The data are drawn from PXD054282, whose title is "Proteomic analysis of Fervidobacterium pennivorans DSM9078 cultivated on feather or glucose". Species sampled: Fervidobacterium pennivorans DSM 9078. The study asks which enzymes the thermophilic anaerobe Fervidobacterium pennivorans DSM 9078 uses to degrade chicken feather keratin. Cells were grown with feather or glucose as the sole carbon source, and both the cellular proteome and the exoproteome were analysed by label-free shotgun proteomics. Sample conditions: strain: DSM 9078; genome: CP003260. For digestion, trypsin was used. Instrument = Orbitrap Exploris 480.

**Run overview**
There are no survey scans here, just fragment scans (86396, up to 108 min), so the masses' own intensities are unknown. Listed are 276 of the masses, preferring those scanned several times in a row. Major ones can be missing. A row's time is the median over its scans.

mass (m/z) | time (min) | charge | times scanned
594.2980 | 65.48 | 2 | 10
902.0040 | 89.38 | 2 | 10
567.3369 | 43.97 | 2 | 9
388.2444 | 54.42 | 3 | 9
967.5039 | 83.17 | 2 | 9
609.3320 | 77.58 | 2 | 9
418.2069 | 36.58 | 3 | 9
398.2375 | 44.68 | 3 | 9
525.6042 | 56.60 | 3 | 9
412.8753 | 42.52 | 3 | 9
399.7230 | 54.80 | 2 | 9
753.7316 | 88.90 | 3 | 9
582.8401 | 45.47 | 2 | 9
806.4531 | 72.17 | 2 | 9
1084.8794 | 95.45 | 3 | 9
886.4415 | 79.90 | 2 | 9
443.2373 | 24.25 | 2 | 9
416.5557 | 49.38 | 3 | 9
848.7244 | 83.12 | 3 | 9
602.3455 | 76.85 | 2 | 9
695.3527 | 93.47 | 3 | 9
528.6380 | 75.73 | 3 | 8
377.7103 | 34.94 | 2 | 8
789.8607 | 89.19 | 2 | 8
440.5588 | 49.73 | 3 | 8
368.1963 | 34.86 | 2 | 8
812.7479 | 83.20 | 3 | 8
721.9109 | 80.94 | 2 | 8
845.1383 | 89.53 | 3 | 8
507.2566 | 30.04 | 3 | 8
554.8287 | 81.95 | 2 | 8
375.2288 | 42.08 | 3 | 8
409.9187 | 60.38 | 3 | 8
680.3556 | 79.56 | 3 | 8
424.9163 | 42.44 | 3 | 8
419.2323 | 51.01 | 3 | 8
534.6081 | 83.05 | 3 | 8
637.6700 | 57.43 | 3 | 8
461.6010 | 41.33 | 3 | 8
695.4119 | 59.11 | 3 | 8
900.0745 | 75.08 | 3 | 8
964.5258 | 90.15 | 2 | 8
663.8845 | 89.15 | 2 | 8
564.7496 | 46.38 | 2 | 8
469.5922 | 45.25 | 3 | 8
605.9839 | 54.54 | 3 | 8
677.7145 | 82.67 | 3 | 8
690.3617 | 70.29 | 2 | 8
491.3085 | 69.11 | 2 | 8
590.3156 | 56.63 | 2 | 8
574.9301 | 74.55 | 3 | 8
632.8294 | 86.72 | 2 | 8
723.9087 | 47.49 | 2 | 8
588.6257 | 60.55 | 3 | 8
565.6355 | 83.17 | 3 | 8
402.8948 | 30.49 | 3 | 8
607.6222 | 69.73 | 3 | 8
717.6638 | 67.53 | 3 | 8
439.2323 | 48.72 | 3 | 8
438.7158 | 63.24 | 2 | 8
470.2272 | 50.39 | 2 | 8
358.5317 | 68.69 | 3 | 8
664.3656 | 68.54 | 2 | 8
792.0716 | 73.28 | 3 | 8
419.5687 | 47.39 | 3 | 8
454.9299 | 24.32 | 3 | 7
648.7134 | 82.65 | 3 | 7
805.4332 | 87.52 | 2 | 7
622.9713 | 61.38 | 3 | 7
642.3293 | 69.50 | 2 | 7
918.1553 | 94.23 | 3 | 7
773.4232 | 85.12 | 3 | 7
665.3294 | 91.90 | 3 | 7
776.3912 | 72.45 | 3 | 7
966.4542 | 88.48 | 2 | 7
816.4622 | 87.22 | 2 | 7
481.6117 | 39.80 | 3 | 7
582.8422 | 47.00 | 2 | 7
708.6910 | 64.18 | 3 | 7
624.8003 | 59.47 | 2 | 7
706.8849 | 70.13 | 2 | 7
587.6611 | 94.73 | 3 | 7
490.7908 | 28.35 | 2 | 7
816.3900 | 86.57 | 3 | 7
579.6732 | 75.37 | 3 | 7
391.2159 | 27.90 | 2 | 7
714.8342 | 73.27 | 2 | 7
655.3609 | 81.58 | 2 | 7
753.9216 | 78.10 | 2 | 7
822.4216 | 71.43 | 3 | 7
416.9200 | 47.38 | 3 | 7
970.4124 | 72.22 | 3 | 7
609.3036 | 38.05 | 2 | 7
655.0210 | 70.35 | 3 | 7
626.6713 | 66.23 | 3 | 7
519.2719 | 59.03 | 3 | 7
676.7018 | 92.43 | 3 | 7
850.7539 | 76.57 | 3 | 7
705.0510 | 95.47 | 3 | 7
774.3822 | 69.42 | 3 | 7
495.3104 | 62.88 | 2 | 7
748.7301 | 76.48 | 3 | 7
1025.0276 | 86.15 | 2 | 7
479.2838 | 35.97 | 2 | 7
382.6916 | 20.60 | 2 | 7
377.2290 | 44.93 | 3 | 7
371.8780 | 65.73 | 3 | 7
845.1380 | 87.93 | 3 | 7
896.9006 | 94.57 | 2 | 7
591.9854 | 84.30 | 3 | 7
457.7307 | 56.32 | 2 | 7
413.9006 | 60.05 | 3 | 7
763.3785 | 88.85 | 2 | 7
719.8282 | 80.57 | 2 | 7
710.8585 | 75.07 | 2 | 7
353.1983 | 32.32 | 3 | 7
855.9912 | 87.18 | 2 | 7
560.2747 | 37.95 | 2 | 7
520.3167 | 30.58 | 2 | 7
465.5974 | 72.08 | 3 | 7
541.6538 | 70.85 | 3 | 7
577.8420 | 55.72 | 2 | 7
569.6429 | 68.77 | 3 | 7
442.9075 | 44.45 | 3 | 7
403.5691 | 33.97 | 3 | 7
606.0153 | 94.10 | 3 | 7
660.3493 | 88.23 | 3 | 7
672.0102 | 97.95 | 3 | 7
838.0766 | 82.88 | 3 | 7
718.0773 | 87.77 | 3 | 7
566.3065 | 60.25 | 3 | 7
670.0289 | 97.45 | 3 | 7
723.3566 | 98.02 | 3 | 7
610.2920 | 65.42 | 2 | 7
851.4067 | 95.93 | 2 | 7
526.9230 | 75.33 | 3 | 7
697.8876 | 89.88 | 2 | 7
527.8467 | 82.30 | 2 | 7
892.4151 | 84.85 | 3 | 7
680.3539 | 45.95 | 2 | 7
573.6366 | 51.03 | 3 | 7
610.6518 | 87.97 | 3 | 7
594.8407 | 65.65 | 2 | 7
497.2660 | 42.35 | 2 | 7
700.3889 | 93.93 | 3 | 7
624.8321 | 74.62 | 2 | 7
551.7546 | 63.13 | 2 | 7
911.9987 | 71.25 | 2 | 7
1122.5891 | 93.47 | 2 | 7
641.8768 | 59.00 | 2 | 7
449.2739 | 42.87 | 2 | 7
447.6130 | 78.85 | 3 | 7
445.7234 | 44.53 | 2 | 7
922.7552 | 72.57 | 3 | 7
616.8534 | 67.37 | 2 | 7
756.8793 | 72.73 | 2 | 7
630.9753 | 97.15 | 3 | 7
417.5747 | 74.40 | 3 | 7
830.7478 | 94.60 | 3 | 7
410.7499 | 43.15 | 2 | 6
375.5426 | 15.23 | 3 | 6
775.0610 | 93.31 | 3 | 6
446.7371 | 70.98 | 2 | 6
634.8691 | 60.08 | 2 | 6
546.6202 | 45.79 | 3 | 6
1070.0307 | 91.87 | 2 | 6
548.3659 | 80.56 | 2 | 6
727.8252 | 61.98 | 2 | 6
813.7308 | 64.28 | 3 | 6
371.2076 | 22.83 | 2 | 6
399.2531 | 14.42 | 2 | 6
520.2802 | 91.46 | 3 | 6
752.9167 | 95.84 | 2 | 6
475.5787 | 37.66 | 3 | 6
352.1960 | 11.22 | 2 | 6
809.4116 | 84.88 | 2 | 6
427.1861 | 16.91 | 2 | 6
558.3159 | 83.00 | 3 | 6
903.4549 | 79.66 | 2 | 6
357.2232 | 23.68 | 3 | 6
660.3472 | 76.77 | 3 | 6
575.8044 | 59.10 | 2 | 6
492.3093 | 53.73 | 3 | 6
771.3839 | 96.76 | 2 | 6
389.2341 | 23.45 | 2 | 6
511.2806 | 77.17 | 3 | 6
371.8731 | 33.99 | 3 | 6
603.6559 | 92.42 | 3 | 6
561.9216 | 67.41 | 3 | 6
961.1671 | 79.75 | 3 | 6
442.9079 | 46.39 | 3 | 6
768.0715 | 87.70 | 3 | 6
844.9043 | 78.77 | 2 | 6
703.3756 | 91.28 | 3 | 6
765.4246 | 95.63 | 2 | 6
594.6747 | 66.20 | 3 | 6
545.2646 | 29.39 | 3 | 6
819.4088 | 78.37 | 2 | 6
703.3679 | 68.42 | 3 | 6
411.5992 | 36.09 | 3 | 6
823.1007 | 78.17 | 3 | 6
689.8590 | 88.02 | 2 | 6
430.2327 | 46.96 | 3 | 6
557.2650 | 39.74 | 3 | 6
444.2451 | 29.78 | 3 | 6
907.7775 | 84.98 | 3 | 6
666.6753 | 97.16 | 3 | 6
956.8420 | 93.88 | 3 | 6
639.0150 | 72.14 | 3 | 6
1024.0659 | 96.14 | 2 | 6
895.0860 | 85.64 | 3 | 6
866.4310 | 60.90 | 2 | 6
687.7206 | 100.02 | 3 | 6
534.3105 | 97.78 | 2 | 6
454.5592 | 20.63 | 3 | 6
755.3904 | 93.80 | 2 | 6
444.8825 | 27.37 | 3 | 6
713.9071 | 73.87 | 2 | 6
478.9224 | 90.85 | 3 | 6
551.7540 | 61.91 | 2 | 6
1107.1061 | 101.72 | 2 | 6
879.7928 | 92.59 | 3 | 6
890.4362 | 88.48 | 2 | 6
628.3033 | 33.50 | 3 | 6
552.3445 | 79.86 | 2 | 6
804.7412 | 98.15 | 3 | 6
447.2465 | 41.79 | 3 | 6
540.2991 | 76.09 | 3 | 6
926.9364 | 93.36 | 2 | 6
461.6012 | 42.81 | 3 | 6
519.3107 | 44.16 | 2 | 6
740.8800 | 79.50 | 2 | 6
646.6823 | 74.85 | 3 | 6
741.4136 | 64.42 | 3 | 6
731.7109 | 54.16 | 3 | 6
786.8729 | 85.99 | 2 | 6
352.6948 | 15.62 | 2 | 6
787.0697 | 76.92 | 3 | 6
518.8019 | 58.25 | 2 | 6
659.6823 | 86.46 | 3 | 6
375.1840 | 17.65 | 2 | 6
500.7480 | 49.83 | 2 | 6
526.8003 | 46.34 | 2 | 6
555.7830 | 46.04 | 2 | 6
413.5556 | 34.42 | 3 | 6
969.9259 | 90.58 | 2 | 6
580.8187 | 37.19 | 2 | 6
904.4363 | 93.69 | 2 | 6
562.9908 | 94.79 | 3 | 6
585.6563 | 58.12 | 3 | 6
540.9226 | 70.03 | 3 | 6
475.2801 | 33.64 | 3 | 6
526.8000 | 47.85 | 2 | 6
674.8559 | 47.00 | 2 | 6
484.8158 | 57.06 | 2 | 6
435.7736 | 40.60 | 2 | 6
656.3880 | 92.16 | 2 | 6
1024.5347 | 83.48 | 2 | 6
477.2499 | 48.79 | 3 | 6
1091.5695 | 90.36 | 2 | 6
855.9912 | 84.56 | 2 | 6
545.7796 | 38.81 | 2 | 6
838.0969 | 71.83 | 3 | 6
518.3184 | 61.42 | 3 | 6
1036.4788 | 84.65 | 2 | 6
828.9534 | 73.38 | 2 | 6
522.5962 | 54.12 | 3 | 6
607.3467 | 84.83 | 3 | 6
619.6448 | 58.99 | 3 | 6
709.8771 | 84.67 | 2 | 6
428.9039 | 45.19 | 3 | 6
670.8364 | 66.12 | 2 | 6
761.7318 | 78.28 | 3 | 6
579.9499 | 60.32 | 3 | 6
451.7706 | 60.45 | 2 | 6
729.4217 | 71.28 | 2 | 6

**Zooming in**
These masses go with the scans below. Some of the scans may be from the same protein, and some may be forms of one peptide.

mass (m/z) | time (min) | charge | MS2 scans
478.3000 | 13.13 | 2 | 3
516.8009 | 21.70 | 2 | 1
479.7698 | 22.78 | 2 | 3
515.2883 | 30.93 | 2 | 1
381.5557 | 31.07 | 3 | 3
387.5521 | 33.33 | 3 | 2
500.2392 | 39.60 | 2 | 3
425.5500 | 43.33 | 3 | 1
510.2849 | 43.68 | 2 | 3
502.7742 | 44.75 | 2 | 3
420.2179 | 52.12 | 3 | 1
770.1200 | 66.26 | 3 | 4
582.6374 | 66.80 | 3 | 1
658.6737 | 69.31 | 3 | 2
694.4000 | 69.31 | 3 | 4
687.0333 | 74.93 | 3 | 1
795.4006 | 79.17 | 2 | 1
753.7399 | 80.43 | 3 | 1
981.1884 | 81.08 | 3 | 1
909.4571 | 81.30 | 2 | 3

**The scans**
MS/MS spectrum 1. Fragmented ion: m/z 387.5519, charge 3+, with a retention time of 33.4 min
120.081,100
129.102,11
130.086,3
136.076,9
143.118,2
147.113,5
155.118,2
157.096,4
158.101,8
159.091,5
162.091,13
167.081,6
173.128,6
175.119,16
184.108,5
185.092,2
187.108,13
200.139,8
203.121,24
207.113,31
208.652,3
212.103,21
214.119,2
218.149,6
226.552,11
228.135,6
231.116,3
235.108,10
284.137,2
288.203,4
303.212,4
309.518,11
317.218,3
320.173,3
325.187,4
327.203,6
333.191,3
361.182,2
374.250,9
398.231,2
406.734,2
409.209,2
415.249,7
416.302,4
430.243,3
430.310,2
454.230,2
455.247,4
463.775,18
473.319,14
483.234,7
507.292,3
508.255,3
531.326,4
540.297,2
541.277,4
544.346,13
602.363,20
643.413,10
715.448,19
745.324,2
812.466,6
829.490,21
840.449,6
Fragment ions:
Imm-F 120.081
int SP-28 157.096
int SP-18 167.081
y1 175.119
int PN-28 184.108
int SP 185.092
int AK 200.139
a2 207.113
int PN 212.103
int NL 228.135
b2 235.108
y2 303.212
y8^3 309.518
int PNL 325.187
y3 374.250
y7-17^2 406.734
y7^2 415.249
int PNLE 454.230
y8^2 463.775
y4 473.319
y9^2 507.292
b5-18 541.277
y5 602.363
y6 715.448
y7-17 812.466
y7 829.490
Rank 1: FSPNLEVAKR
ID confidence: 99%
Protein: Large ribosomal subunit protein uL6 (rplF, H9UD82)

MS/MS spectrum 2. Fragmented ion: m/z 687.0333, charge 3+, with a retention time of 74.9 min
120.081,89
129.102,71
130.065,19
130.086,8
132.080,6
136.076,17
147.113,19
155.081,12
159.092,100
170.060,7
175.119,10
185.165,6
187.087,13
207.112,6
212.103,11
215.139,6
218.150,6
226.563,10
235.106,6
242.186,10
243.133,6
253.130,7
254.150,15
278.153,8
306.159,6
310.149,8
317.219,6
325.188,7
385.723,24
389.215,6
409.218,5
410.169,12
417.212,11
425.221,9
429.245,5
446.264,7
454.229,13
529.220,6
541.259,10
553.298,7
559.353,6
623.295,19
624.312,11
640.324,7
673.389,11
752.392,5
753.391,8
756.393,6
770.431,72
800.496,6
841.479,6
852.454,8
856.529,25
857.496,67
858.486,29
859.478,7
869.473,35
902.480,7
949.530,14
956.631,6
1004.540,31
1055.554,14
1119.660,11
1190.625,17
Fragment ions:
Imm-F 120.081
y1-18 129.102
y1-17 130.086
y1 147.113
Imm-W 159.092
int FS-28 207.112
int PN 212.103
int LE-28 215.139
y2 218.150
int FS 235.106
b2 242.186
int LE 243.133
y3 317.219
int PNL 325.188
y7^2 385.723
y8^2 429.245
y4 446.264
int PNLE 454.229
int PNLEV 553.298
y5 559.353
y6 673.389
b7-18 752.392
y7 770.431
a8 841.479
b8-17 852.454
b8 869.473
y9 1004.540
b9 1055.554
y10 1190.625
Rank 1: IKVEGNEVWFSPNLEVAK
ID confidence: 99%
Protein: Large ribosomal subunit protein uL6 (rplF, H9UD82)

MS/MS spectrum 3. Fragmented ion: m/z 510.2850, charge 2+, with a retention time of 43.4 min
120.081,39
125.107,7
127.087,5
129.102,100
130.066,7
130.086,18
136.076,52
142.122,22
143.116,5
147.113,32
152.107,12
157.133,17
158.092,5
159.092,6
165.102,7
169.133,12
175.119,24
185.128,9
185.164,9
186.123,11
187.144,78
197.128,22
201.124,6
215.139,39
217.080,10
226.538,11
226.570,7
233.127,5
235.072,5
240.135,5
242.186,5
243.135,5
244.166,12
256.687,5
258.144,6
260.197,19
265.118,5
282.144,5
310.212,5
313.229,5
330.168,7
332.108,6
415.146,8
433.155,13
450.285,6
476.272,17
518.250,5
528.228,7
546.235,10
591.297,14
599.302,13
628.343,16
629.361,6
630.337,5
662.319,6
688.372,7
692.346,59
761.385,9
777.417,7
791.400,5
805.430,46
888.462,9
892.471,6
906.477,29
Fragment ions:
y1-18 129.102
y1-17 130.086
y1 147.113
a2 187.144
b2-18 197.128
b2 215.139
y2-18 242.186
y2 260.197
b3-18 310.212
int ITD 330.168
int DSE 332.108
int TDSE 433.155
y4 476.272
y5 591.297
y6 692.346
y7 805.430
y8-18 888.462
y8 906.477
Rank 1: LTITDSEIK
ID confidence: 99%
Protein: Large ribosomal subunit protein uL6 (rplF, H9UD82)

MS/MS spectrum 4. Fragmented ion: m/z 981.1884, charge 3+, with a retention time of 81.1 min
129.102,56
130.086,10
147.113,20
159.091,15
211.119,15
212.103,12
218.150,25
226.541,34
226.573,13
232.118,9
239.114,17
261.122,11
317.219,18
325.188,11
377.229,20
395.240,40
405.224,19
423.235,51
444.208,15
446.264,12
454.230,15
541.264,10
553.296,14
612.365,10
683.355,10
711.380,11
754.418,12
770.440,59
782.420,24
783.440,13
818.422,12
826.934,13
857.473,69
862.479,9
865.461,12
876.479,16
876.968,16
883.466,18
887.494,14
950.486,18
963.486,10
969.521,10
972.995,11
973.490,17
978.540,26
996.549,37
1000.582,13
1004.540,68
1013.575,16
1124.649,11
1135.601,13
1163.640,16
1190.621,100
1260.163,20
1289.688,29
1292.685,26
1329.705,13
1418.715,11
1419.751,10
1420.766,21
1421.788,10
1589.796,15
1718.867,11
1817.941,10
Compared with scan 2, this peptide measures about 882.47 Da heavier. Recurring here: that scan's y1, y2, y3, y4, y7, y9 and y10. Moved by the same mass: that scan's b2 to 1124.649 (b10 here).
Fragment ions:
y1-18 129.102
y1-17 130.086
y1 147.113
Imm-W 159.091
int TH-28 211.119
int PN 212.103
y2 218.150
int TH 239.114
int PY 261.122
y3 317.219
int PNL 325.188
a4 395.240
b4-18 405.224
b4 423.235
y4 446.264
int PNLE 454.230
int PNLEV 553.296
b11^2 612.365
b6 683.355
y7 770.440
b7 782.420
b15-17^2 818.422
b15^2 826.934
y8 857.473
b8-18 865.461
b16^2 876.479
b8 883.466
b17^2 969.521
b9-18 978.540
b9 996.549
y9 1004.540
b10 1124.649
y10 1190.621
y22^2 1260.163
y11 1289.688
y12 1418.715
y14 1589.796
Rank 1: LATHPYVTIKVEGNEVWFSPNLEVAK
ID confidence: 99%
Protein: Large ribosomal subunit protein uL6 (rplF, H9UD82)

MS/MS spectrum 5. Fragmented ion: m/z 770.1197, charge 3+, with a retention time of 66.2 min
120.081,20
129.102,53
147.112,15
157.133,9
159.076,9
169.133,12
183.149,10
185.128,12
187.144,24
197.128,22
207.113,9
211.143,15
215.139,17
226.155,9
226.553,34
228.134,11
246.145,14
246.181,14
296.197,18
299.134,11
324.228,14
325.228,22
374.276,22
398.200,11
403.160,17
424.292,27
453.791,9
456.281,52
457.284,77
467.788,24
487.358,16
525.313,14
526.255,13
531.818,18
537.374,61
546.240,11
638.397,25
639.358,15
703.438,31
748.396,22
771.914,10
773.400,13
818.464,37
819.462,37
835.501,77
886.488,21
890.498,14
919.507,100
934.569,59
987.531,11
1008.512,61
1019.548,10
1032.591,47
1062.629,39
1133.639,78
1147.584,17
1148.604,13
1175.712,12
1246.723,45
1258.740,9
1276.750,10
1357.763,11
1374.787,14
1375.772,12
Fragment ions:
y1-18 129.102
y1 147.112
int PV-28 169.133
int LP-28 183.149
int LT-28 187.144
int PV 197.128
int LP 211.143
int LT 215.139
b2 226.155
int VQ 228.134
y2 246.181
int PVV 296.197
int PSN 299.134
y3 374.276
int PSNV 398.200
b4 424.292
int QLTI 456.281
b9^2 467.788
y4 487.358
b10^2 531.818
b5 537.374
y6 703.438
y7 818.464
y7 M+1 819.462
b8 835.501
y16^2 886.488
y8 919.507
b9 934.569
y9 1032.591
b10 1062.629
y10 1133.639
b11 1175.712
y11 1246.723
b12-18 1258.740
b12 1276.750
y12-17 1357.763
y12 1374.787
Rank 1: KPVVLPSNVQLTITDSEIKVK
ID confidence: 99%
Protein: Large ribosomal subunit protein uL6 (rplF, H9UD82)

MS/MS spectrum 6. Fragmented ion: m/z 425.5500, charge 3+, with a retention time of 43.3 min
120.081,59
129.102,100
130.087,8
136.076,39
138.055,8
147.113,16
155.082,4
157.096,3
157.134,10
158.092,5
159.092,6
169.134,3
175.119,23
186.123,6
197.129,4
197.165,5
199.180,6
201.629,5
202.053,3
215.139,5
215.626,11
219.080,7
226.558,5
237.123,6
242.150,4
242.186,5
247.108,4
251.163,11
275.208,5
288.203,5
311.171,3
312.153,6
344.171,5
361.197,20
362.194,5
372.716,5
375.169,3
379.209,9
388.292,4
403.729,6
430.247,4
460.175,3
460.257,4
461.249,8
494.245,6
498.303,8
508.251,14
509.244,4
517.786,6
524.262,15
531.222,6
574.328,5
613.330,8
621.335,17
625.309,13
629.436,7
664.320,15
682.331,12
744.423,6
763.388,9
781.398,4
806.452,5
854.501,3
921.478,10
Fragment ions:
Imm-F 120.081
Imm-Y 136.076
y1-17 158.092
Imm-W 159.092
y1 175.119
y2-17 344.171
y2 361.197
int AM[Oxidation]VG 375.169
b4-64 430.247
b4 494.245
y3 524.262
y4 625.309
y5-18 664.320
y5 682.331
y6-18 763.388
y6 781.398
Rank 1: FKAM[Oxidation]VGTYWR
ID confidence: 99%
Protein: Large ribosomal subunit protein uL6 (rplF, H9UD82)
Apparently also in the isolation window: KLLDGKLEGFR, 3+, precursor 425.92. Ions: b2 242.186, y3 379.209, y4 508.251, y5 621.335, y7 806.452, y8 921.478

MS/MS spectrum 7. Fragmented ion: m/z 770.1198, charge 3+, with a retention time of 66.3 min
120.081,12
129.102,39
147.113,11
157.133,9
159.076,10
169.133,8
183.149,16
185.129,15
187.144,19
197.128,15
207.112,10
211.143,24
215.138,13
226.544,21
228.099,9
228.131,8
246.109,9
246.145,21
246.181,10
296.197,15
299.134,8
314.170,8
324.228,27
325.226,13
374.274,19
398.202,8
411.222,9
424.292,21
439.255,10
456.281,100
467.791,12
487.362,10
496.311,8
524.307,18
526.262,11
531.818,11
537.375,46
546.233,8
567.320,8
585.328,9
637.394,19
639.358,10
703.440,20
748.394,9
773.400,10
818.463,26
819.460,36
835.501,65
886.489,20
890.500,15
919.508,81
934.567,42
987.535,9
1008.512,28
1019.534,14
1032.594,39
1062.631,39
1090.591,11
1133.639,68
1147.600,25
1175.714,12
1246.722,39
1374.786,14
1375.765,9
Same precursor as scan 5 and at about the same time. Shared peaks include that scan's y6, y7, y8, y9, y10, y11, y12 and y16^2.
Fragment ions:
y1-18 129.102
y1 147.113
int PV-28 169.133
int LP-28 183.149
int LT-28 187.144
int PV 197.128
int LP 211.143
int LT 215.138
y2 246.181
int PVV 296.197
int PSN 299.134
b3 325.226
y3 374.274
int PSNV 398.202
b4 424.292
int QLTI 456.281
b9^2 467.791
y4 487.362
int PSNVQ 526.262
b10^2 531.818
b5 537.375
y10^2 567.320
y6 703.440
y7 818.463
b8 835.501
y16^2 886.489
y8 919.508
b9 934.567
y9 1032.594
b10 1062.631
y10 1133.639
b11 1175.714
y11 1246.722
y12 1374.786
Rank 1: KPVVLPSNVQLTITDSEIKVK
ID confidence: 99%
Protein: Large ribosomal subunit protein uL6 (rplF, H9UD82)
Apparently also in the isolation window: SASFGAEAPLYEAVK, 2+, precursor 770.39. Ions: b2 159.076, b3 246.109, y7 819.460, y8 890.500, y9 1019.534, y11 1147.600

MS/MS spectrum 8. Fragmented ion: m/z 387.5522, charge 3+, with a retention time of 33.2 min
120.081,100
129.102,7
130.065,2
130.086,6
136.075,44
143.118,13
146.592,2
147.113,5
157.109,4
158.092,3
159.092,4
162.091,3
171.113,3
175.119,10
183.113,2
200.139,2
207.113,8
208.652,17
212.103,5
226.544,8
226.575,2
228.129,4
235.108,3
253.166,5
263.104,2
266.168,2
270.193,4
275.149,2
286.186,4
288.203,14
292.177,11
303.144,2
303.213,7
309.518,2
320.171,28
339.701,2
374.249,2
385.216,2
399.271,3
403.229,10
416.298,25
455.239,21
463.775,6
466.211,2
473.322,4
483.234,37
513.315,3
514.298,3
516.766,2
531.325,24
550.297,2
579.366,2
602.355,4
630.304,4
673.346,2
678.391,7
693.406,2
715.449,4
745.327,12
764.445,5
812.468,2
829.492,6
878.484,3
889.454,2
Same precursor as scan 1 and at about the same time. Shared peaks include scan 1's y2, y3, y4, y5, y6, y7, y8^2 and y8^3.
Fragment ions:
Imm-F 120.081
y1-18 157.109
y1-17 158.092
y1 175.119
a2 207.113
b2 235.108
y2-17 286.186
y2 303.213
y8^3 309.518
y3 374.249
y8^2 463.775
y4 473.322
y5 602.355
y6 715.449
y7-17 812.468
y7 829.492
Rank 1: FSPNLEVAKR
ID confidence: 99%
Protein: Large ribosomal subunit protein uL6 (rplF, H9UD82)

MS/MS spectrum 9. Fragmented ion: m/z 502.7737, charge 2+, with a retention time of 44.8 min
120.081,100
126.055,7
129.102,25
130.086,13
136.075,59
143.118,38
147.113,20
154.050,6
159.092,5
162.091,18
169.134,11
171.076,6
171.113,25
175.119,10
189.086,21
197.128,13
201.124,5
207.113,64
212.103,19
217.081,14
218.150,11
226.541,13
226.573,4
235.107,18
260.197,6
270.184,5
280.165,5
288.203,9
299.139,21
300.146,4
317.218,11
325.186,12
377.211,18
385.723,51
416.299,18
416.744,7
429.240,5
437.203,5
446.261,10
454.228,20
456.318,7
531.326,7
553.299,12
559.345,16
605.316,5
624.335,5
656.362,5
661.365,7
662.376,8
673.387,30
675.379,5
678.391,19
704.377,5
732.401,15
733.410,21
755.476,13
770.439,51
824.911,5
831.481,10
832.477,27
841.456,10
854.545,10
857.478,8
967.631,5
Compared with scan 1, this peptide measures about 156.10 Da lighter. Recurring here: scan 1's b2. Moved by the same mass: scan 1's y2 to 147.113 (y1 here), y3 to 218.150 (y2 here), y4 to 317.218 (y3 here), y5 to 446.261 (y4 here), y6 to 559.345 (y5 here).
Fragment ions:
Imm-F 120.081
y1-18 129.102
y1-17 130.086
int VA-28 143.118
y1 147.113
int VA 171.113
y2-17 201.124
a2 207.113
int PN 212.103
y2 218.150
b2 235.107
y3 317.218
int PNL 325.186
y7-17^2 377.211
y7^2 385.723
y8^2 429.240
y4 446.261
int PNLE 454.228
int PNLEV 553.299
y5 559.345
int PNLEVA 624.335
y6-17 656.362
y6 673.387
y7 770.439
y8 857.478
Rank 1: FSPNLEVAK
ID confidence: 99%
Protein: Large ribosomal subunit protein uL6 (rplF, H9UD82)

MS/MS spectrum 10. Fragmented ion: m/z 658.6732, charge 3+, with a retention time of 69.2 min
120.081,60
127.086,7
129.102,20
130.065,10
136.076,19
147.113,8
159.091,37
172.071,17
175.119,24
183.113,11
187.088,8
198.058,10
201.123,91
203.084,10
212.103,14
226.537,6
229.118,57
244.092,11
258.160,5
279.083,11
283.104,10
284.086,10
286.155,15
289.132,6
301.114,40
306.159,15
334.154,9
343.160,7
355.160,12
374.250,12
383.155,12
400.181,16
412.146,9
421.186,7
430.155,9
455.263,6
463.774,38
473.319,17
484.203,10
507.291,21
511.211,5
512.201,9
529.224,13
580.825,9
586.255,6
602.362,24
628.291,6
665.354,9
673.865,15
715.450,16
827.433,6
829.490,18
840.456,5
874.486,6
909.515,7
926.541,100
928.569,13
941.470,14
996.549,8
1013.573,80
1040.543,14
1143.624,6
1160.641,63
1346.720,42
Against scan 8, this peptide measures about 813.36 Da heavier. Recurring here: scan 8's y1, y3, y4, y5, y6, y7 and y8^2.
Fragment ions:
Imm-F 120.081
Imm-W 159.091
int GN 172.071
y1 175.119
a2 201.123
int PN 212.103
b2 229.118
int NE 244.092
int VW-28 258.160
int EGN-18 283.104
int VW 286.155
int EGN 301.114
int WF-28 306.159
int WF 334.154
int NEV 343.160
y3 374.250
b4-17 383.155
b4 400.181
int WFS 421.186
int EGNE 430.155
y8-17^2 455.263
y8^2 463.774
y4 473.319
y9^2 507.291
b5-18 511.211
b5-17 512.201
b5 529.224
y10^2 580.825
y5 602.362
b6 628.291
y11-17^2 665.354
y11^2 673.865
y6 715.450
y7 829.490
y8-17 909.515
y8 926.541
y9-17 996.549
y9 1013.573
y10-17 1143.624
y10 1160.641
y11 1346.720
Rank 1: VEGNEVWFSPNLEVAKR
ID confidence: 99%
Protein: Large ribosomal subunit protein uL6 (rplF, H9UD82)

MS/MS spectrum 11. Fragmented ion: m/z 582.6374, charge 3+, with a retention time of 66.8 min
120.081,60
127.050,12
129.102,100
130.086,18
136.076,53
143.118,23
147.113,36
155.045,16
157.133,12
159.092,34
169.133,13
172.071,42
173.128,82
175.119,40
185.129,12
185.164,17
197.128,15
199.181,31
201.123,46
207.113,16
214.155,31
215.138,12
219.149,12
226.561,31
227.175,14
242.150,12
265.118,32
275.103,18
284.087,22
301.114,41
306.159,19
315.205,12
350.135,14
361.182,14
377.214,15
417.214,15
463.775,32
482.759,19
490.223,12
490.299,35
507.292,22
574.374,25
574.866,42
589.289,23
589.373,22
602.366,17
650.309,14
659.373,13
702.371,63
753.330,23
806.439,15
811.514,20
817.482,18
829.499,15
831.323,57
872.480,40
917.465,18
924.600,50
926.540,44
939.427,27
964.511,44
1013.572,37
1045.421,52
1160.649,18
Relative to scan 10, this peptide measures about 228.11 Da lighter. Shared peaks include scan 10's y1, y5, y7, y8, y8^2, y9, y9^2 and y10. Shifted by that mass: scan 10's b4 to 172.071 (b2 here), b5 to 301.114 (b3 here).
Fragment ions:
Imm-F 120.081
b2-17 155.045
Imm-W 159.092
b2 172.071
y1 175.119
b3-17 284.087
b3 301.114
y8^2 463.775
y9^2 507.292
y5 602.366
y7 829.499
y8 926.540
y9 1013.572
y10 1160.649
Rank 1: GNEVWFSPNLEVAKR
ID confidence: 99%
Protein: Large ribosomal subunit protein uL6 (rplF, H9UD82)

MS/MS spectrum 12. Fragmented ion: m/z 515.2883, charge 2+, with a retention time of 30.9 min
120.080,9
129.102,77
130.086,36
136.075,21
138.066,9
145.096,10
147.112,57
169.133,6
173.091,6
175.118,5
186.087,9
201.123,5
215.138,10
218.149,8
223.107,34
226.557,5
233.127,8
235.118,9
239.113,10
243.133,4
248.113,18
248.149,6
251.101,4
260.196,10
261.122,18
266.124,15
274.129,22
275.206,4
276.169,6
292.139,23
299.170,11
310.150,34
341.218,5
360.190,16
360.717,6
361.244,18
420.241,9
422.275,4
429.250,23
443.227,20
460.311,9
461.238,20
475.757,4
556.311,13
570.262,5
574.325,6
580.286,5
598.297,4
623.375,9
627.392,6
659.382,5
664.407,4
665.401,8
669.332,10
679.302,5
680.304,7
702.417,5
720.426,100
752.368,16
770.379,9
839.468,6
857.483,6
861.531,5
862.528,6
Fragment ions:
y1-18 129.102
y1-17 130.086
Imm-Y 136.075
a2 145.096
y1 147.112
b2 173.091
int VT 201.123
int TI 215.138
int PY-28 233.127
int HP 235.118
int TH 239.113
y2 260.196
int PY 261.122
b3-18 292.139
b3 310.150
int PYV 360.190
y6^2 360.717
y3 361.244
y7-18^2 420.241
y7^2 429.250
y4 460.311
int PYVT 461.238
b5 570.262
int PYVTI 574.325
y5 623.375
b6 669.332
y6-18 702.417
y6 720.426
b7-18 752.368
b7 770.379
y7-18 839.468
y7 857.483
Rank 1: ATHPYVTIK
ID confidence: 99%
Protein: Large ribosomal subunit protein uL6 (rplF, H9UD82)

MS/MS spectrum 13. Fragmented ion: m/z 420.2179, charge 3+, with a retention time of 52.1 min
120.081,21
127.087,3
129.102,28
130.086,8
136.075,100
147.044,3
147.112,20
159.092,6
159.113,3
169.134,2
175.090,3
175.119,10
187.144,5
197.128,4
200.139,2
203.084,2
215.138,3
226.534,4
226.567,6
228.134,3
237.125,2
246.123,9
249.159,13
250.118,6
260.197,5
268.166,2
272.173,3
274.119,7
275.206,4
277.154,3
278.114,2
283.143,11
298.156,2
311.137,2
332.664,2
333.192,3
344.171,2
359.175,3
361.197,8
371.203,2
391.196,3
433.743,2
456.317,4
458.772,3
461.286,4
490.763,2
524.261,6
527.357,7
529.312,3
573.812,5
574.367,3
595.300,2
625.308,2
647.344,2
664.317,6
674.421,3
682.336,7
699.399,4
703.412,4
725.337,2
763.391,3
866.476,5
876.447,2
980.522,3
Against scan 6, the neutral mass is about 16.00 Da lighter. The peaks in common include scan 6's y1, y2, y3, y4 and y5.
Fragment ions:
Imm-F 120.081
Imm-Y 136.075
Imm-W 159.092
int AM-28 175.090
y1 175.119
int KA 200.139
int AM 203.084
y5-18^2 332.664
y2-17 344.171
int AMVG 359.175
y2 361.197
y3 524.261
y4 625.308
y5-18 664.317
y5 682.336
y6-18 763.391
Rank 1: FKAMVGTYWR
ID confidence: 99%
Protein: Large ribosomal subunit protein uL6 (rplF, H9UD82)

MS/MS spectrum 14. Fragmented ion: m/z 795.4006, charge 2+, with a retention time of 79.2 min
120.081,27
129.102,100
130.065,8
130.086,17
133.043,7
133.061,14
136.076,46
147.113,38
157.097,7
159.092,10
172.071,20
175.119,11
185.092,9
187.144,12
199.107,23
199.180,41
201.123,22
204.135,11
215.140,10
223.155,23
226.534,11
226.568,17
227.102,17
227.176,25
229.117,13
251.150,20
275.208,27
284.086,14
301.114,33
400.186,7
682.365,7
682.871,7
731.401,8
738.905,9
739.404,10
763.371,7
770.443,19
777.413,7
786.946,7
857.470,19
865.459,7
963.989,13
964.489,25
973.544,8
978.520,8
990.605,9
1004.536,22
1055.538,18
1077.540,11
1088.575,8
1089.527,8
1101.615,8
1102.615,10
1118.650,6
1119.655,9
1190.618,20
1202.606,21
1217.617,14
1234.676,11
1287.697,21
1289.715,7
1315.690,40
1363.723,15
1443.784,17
Compared with scan 11, this peptide measures about 156.10 Da lighter. Recurring here: that scan's b2 and b3. Shifted by that mass: that scan's y8 to 770.443 (y7 here), y9 to 857.470 (y8 here), y10 to 1004.536 (y9 here).
Fragment ions:
Imm-F 120.081
y1-18 129.102
y1-17 130.086
y1 147.113
Imm-W 159.092
b2 172.071
y2-17 201.123
b3-17 284.086
b3 301.114
b4 400.186
y7 770.443
y8 857.470
y9 1004.536
y10 1190.618
Rank 1: GNEVWFSPNLEVAK
ID confidence: 99%
Protein: Large ribosomal subunit protein uL6 (rplF, H9UD82)

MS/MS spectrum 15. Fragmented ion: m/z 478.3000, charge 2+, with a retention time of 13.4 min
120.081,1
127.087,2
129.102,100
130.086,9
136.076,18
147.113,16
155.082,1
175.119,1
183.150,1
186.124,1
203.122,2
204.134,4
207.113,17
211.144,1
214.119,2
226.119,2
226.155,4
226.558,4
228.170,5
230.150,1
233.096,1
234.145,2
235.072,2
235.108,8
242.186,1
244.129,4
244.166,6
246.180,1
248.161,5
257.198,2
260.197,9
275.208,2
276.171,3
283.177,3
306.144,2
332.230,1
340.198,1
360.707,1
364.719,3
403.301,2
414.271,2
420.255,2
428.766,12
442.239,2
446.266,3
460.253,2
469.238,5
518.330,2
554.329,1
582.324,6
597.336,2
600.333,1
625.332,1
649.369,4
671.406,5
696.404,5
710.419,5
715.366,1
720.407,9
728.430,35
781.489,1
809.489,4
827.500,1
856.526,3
Fragment ions:
y1-18 129.102
y1-17 130.086
y1 147.113
b2-17 211.144
b2 228.170
y2-18 242.186
a3 257.198
y2 260.197
int KGP 283.177
int GPKG 340.198
y7^2 364.719
y8-17^2 420.255
y8^2 428.766
y4 446.266
y6 671.406
b7 696.404
y7-18 710.419
y7 728.430
a8 781.489
b8 809.489
y8 856.526
Rank 1: VKGPKGELK
ID confidence: 99%
Protein: Large ribosomal subunit protein uL6 (rplF, H9UD82)

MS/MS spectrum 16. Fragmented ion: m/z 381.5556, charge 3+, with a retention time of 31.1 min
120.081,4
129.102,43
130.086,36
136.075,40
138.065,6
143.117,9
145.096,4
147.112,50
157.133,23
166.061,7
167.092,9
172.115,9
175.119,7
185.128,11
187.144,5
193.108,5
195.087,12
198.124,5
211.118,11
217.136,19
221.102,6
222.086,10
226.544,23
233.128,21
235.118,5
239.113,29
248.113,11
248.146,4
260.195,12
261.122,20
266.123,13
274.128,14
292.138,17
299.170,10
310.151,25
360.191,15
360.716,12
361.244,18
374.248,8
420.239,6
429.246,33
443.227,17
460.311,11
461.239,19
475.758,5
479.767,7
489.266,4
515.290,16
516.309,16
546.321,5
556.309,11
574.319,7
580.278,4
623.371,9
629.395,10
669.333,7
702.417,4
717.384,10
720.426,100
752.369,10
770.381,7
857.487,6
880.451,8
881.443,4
Relative to scan 12, this peptide measures about 113.08 Da heavier. Recurring here: that scan's y2, y3, y4, y5, y6, y6^2, y7 and y7^2.
Fragment ions:
y1-18 129.102
y1-17 130.086
Imm-Y 136.075
y1 147.112
a2 157.133
b2 185.128
int TH-28 211.118
int TH-18 221.102
int PY-28 233.128
int HP 235.118
int TH 239.113
y2 260.195
int PY 261.122
int ATH-18 292.138
int ATH 310.151
int PYV 360.191
y6^2 360.716
y3 361.244
y7-18^2 420.239
y7^2 429.246
y4 460.311
int PYVT 461.239
y8^2 479.767
y9^2 515.290
int PYVTI 574.319
y5 623.371
y6-18 702.417
y6 720.426
y7 857.487
Rank 1: LATHPYVTIK
ID confidence: 99%
Protein: Large ribosomal subunit protein uL6 (rplF, H9UD82)

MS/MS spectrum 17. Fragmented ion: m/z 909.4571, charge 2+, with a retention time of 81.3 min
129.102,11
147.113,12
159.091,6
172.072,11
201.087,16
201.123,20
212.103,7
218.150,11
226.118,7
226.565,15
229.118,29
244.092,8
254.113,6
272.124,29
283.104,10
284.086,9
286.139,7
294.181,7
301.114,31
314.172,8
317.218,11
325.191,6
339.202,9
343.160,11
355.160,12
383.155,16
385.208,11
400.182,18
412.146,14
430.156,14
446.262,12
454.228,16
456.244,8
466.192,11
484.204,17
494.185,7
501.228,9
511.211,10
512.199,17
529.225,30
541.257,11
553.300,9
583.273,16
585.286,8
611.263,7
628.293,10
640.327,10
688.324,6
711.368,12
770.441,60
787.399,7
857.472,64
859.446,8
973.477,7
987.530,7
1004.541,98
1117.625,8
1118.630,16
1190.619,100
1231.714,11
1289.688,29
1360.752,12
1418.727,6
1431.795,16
Relative to scan 10, the neutral mass is about 156.10 Da lighter. Shared peaks include that scan's b2, b4, b5 and b6. Moved by the same mass: that scan's y3 to 218.150 (y2 here), y4 to 317.218 (y3 here), y5 to 446.262 (y4 here), y8 to 770.441 (y7 here), y9 to 857.472 (y8 here).
Fragment ions:
y1-18 129.102
y1 147.113
Imm-W 159.091
int GN 172.072
a2 201.123
int PN 212.103
y2 218.150
b2 229.118
int NE 244.092
int EGN-18 283.104
b3 286.139
int EGN 301.114
y3 317.218
int NEV 343.160
b4-17 383.155
b4 400.182
int EGNE 430.156
y4 446.262
int PNLE 454.228
int NLEV 456.244
a5 501.228
b5-18 511.211
b5-17 512.199
b5 529.225
int PNLEV 553.300
b6-17 611.263
b6 628.293
y7 770.441
y8 857.472
y9 1004.541
y10 1190.619
y11 1289.688
y12 1418.727
Rank 1: VEGNEVWFSPNLEVAK
ID confidence: 99%
Protein: Large ribosomal subunit protein uL6 (rplF, H9UD82)

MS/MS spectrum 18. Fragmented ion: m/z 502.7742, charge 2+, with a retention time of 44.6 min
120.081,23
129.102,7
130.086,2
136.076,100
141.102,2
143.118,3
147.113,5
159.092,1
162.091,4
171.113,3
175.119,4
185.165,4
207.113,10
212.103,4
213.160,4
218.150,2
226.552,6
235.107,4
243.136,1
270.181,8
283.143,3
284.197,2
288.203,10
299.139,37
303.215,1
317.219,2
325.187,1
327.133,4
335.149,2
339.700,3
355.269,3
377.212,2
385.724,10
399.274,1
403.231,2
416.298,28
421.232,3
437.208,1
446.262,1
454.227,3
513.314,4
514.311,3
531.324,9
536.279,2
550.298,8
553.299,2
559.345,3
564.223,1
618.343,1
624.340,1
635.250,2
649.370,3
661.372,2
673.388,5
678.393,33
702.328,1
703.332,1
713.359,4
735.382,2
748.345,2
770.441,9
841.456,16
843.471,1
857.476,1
Same precursor as scan 9 and at about the same time. Shared peaks include scan 9's y2, y3, y4, y5, y6, y7, y7^2 and y8.
Fragment ions:
Imm-F 120.081
y1-18 129.102
y1-17 130.086
y1 147.113
a2 207.113
y2 218.150
b2 235.107
y3 317.219
y7-17^2 377.212
y7^2 385.724
y4 446.262
y5 559.345
y6 673.388
y7 770.441
y8 857.476
Rank 1: FSPNLEVAK
ID confidence: 99%
Protein: Large ribosomal subunit protein uL6 (rplF, H9UD82)

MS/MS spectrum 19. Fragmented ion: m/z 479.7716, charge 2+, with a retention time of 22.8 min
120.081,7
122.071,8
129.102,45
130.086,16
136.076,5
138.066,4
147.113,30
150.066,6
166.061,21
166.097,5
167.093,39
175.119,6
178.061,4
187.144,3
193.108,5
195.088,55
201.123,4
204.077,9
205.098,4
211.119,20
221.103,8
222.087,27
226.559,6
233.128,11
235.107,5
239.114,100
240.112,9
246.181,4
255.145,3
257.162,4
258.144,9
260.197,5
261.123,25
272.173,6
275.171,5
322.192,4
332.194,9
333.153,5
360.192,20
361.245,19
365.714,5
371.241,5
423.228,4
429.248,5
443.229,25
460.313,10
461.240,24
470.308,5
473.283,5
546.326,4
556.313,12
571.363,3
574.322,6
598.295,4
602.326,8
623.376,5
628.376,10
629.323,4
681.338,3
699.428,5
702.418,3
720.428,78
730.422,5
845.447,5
Compared with scan 12, this peptide measures about 71.03 Da lighter. The peaks in common include scan 12's y1, y2, y3, y4, y5, y6 and y7^2. Moved by the same mass: that scan's b3 to 239.114 (b2 here), b6 to 598.295 (b5 here).
Fragment ions:
y1-18 129.102
y1-17 130.086
Imm-Y 136.076
y1 147.113
a2 211.119
b2-18 221.103
b2 239.114
y2 260.197
int PYV 360.192
y3 361.245
y7^2 429.248
y4 460.313
int PYVT 461.240
int PYVTI 574.322
b5 598.295
y5 623.376
b6-18 681.338
y6-18 702.418
y6 720.428
Rank 1: THPYVTIK
ID confidence: 99%
Protein: Large ribosomal subunit protein uL6 (rplF, H9UD82)

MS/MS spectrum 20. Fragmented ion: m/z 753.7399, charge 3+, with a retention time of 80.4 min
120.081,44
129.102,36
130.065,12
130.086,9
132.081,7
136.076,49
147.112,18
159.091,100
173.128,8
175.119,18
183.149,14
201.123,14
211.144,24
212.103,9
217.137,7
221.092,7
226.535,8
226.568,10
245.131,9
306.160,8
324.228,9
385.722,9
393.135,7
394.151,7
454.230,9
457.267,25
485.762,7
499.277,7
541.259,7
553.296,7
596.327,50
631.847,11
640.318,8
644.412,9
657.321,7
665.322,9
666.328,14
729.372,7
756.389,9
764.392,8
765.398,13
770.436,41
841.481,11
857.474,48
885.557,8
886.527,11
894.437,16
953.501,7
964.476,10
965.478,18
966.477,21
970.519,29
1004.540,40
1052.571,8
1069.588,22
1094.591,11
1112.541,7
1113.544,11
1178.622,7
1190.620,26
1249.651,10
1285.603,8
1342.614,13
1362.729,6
Compared with scan 2, the neutral mass is about 200.12 Da heavier. The peaks in common include scan 2's y1, y7, y7^2, y9 and y10. Shifted by that mass: scan 2's b8 to 1069.588 (b10 here).
Fragment ions:
Imm-F 120.081
y1-18 129.102
y1-17 130.086
y1 147.112
Imm-W 159.091
a2 173.128
b2 201.123
int PN 212.103
y7^2 385.722
int PNLE 454.230
b9^2 485.762
int PNLEV 553.296
y7 770.436
b8 841.481
y8 857.474
b9-17 953.501
b9 970.519
y9 1004.540
b10-17 1052.571
b10 1069.588
y10 1190.620
Rank 1: VTIKVEGNEVWFSPNLEVAK
ID confidence: 90%
Protein: Large ribosomal subunit protein uL6 (rplF, H9UD82)

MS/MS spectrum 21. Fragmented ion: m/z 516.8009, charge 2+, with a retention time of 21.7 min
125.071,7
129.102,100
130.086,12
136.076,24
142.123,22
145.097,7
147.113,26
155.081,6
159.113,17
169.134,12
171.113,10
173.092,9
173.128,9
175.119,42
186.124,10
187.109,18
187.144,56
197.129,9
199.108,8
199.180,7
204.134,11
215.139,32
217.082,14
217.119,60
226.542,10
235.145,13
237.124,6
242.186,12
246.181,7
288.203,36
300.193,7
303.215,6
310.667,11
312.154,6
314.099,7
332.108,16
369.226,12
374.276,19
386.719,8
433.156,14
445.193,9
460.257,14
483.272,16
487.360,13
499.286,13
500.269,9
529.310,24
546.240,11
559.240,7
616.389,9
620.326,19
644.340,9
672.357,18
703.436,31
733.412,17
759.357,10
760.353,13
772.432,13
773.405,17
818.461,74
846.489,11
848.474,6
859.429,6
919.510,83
Against scan 5, this peptide measures about 1275.75 Da lighter. Shared peaks include scan 5's y1, y2, y3, y4, y6, y7 and y8.
Fragment ions:
y1-18 129.102
y1-17 130.086
y1 147.113
a2 187.144
b2-18 197.129
b2 215.139
y2 246.181
y5-17^2 300.193
b3-18 312.154
int DSE-18 314.099
int DSE 332.108
y3 374.276
int TDSE 433.156
int DSEI 445.193
y8^2 460.257
y4 487.360
b5 546.240
y6 703.436
y7 818.461
y8 919.510
Rank 1: ITDSEIKVK
ID confidence: 99%
Protein: Large ribosomal subunit protein uL6 (rplF, H9UD82)

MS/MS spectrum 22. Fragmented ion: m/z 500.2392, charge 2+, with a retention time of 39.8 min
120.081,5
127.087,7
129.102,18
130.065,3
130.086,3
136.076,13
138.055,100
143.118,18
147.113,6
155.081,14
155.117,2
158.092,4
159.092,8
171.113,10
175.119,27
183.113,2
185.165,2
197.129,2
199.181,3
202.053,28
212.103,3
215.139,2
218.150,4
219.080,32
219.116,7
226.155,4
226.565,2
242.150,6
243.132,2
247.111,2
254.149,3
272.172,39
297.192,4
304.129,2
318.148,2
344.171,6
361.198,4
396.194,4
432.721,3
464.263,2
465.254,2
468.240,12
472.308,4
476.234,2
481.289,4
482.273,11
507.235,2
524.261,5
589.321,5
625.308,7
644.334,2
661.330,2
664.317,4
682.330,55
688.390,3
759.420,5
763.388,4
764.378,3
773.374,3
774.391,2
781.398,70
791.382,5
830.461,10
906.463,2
Compared with scan 6, this peptide measures about 275.16 Da lighter. Recurring here: scan 6's y1, y2, y3, y4, y5 and y6. Shifted by that mass: that scan's b4 to 219.080 (b2 here).
Fragment ions:
Imm-Y 136.076
b2-64 155.081
y1-17 158.092
Imm-W 159.092
y1 175.119
b2 219.080
b3-64 254.149
b3 318.148
y2-17 344.171
y2 361.198
p-64^2 468.240
y3-17 507.235
y3 524.261
y4 625.308
y5-18 664.317
y5 682.330
y6-18 763.388
y6-17 764.378
y6 781.398
Rank 1: AM[Oxidation]VGTYWR
ID confidence: 99%
Protein: Large ribosomal subunit protein uL6 (rplF, H9UD82)
Apparently also in the isolation window: AVAAVLEEAK, 2+, precursor 500.79. Ions: y1 147.113, b2 171.113, y2 218.150, b3 242.150, y4 476.234, y5 589.321, y6 688.390, y7 759.420, y8 830.461

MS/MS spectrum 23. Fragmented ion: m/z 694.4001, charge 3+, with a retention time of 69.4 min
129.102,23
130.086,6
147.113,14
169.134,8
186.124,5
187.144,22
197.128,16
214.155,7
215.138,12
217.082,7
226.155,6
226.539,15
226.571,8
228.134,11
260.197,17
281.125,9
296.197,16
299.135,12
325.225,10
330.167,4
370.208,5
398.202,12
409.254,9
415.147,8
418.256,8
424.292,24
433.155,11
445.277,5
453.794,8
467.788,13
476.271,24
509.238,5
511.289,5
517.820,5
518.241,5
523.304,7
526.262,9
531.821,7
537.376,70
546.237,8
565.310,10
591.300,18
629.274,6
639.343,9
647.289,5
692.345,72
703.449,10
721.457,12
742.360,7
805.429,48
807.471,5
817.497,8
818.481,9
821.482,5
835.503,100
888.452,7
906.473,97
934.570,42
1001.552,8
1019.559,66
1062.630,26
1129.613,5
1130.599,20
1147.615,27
Relative to scan 5, the neutral mass is about 227.16 Da lighter. Recurring here: scan 5's b4, b5, b8, b9, b9^2, b10, b10^2 and y1. Shifted by that mass: scan 5's y4 to 260.197 (y2 here), y6 to 476.271 (y4 here), y7 to 591.300 (y5 here), y8 to 692.345 (y6 here), y9 to 805.429 (y7 here).
Fragment ions:
y1-18 129.102
y1-17 130.086
y1 147.113
int PV-28 169.134
int LT-28 187.144
int PV 197.128
int LT 215.138
int TD 217.082
b2 226.155
int VQ 228.134
y2 260.197
int PSN-18 281.125
int PVV 296.197
int PSN 299.135
b3 325.225
int ITD 330.167
int PSNV 398.202
b8-18^2 409.254
b8^2 418.256
b4 424.292
int TDSE 433.155
b9^2 467.788
y4 476.271
b10-17^2 523.304
int PSNVQ 526.262
b10^2 531.821
b5 537.376
y10-18^2 565.310
y5 591.300
int PSNVQL 639.343
y6 692.345
b7-18 703.449
b7 721.457
y7 805.429
b8-18 817.497
b8-17 818.481
b8 835.503
y8 906.473
b9 934.570
y9-18 1001.552
y9 1019.559
b10 1062.630
y10-18 1129.613
y10-17 1130.599
y10 1147.615
Rank 1: KPVVLPSNVQLTITDSEIK
ID confidence: 99%
Protein: Large ribosomal subunit protein uL6 (rplF, H9UD82)

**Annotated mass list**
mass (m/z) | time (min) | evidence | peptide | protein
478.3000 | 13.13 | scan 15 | VKGPKGELK | rplF
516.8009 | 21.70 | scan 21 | ITDSEIKVK | rplF
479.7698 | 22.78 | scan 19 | THPYVTIK | rplF
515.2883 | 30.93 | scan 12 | ATHPYVTIK | rplF
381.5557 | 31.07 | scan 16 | LATHPYVTIK | rplF
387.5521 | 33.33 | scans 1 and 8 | FSPNLEVAKR | rplF
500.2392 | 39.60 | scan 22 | AM[Oxidation]VGTYWR | rplF
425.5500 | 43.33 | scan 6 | FKAM[Oxidation]VGTYWR | rplF
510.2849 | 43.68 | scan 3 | LTITDSEIK | rplF
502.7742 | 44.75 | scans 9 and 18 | FSPNLEVAK | rplF
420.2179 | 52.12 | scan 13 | FKAMVGTYWR | rplF
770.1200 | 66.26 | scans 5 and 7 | KPVVLPSNVQLTITDSEIKVK | rplF
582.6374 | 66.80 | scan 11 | GNEVWFSPNLEVAKR | rplF
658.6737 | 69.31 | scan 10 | VEGNEVWFSPNLEVAKR | rplF
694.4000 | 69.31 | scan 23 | KPVVLPSNVQLTITDSEIK | rplF
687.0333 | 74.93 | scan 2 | IKVEGNEVWFSPNLEVAK | rplF
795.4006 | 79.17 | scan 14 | GNEVWFSPNLEVAK | rplF
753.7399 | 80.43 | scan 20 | VTIKVEGNEVWFSPNLEVAK | rplF
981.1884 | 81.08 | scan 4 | LATHPYVTIKVEGNEVWFSPNLEVAK | rplF
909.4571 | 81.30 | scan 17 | VEGNEVWFSPNLEVAK | rplF

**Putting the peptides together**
- Scans 1, 2, 3, 4, 5, 6, 7, 8, 9, 10, 11, 12, 13, 14, 15, 16, 17, 18, 19, 20, 21, 22 and 23: 19 peptides of Large ribosomal subunit protein uL6 (rplF, H9UD82). These scans cover residues 7-61 and 68-77 of its 184 residues.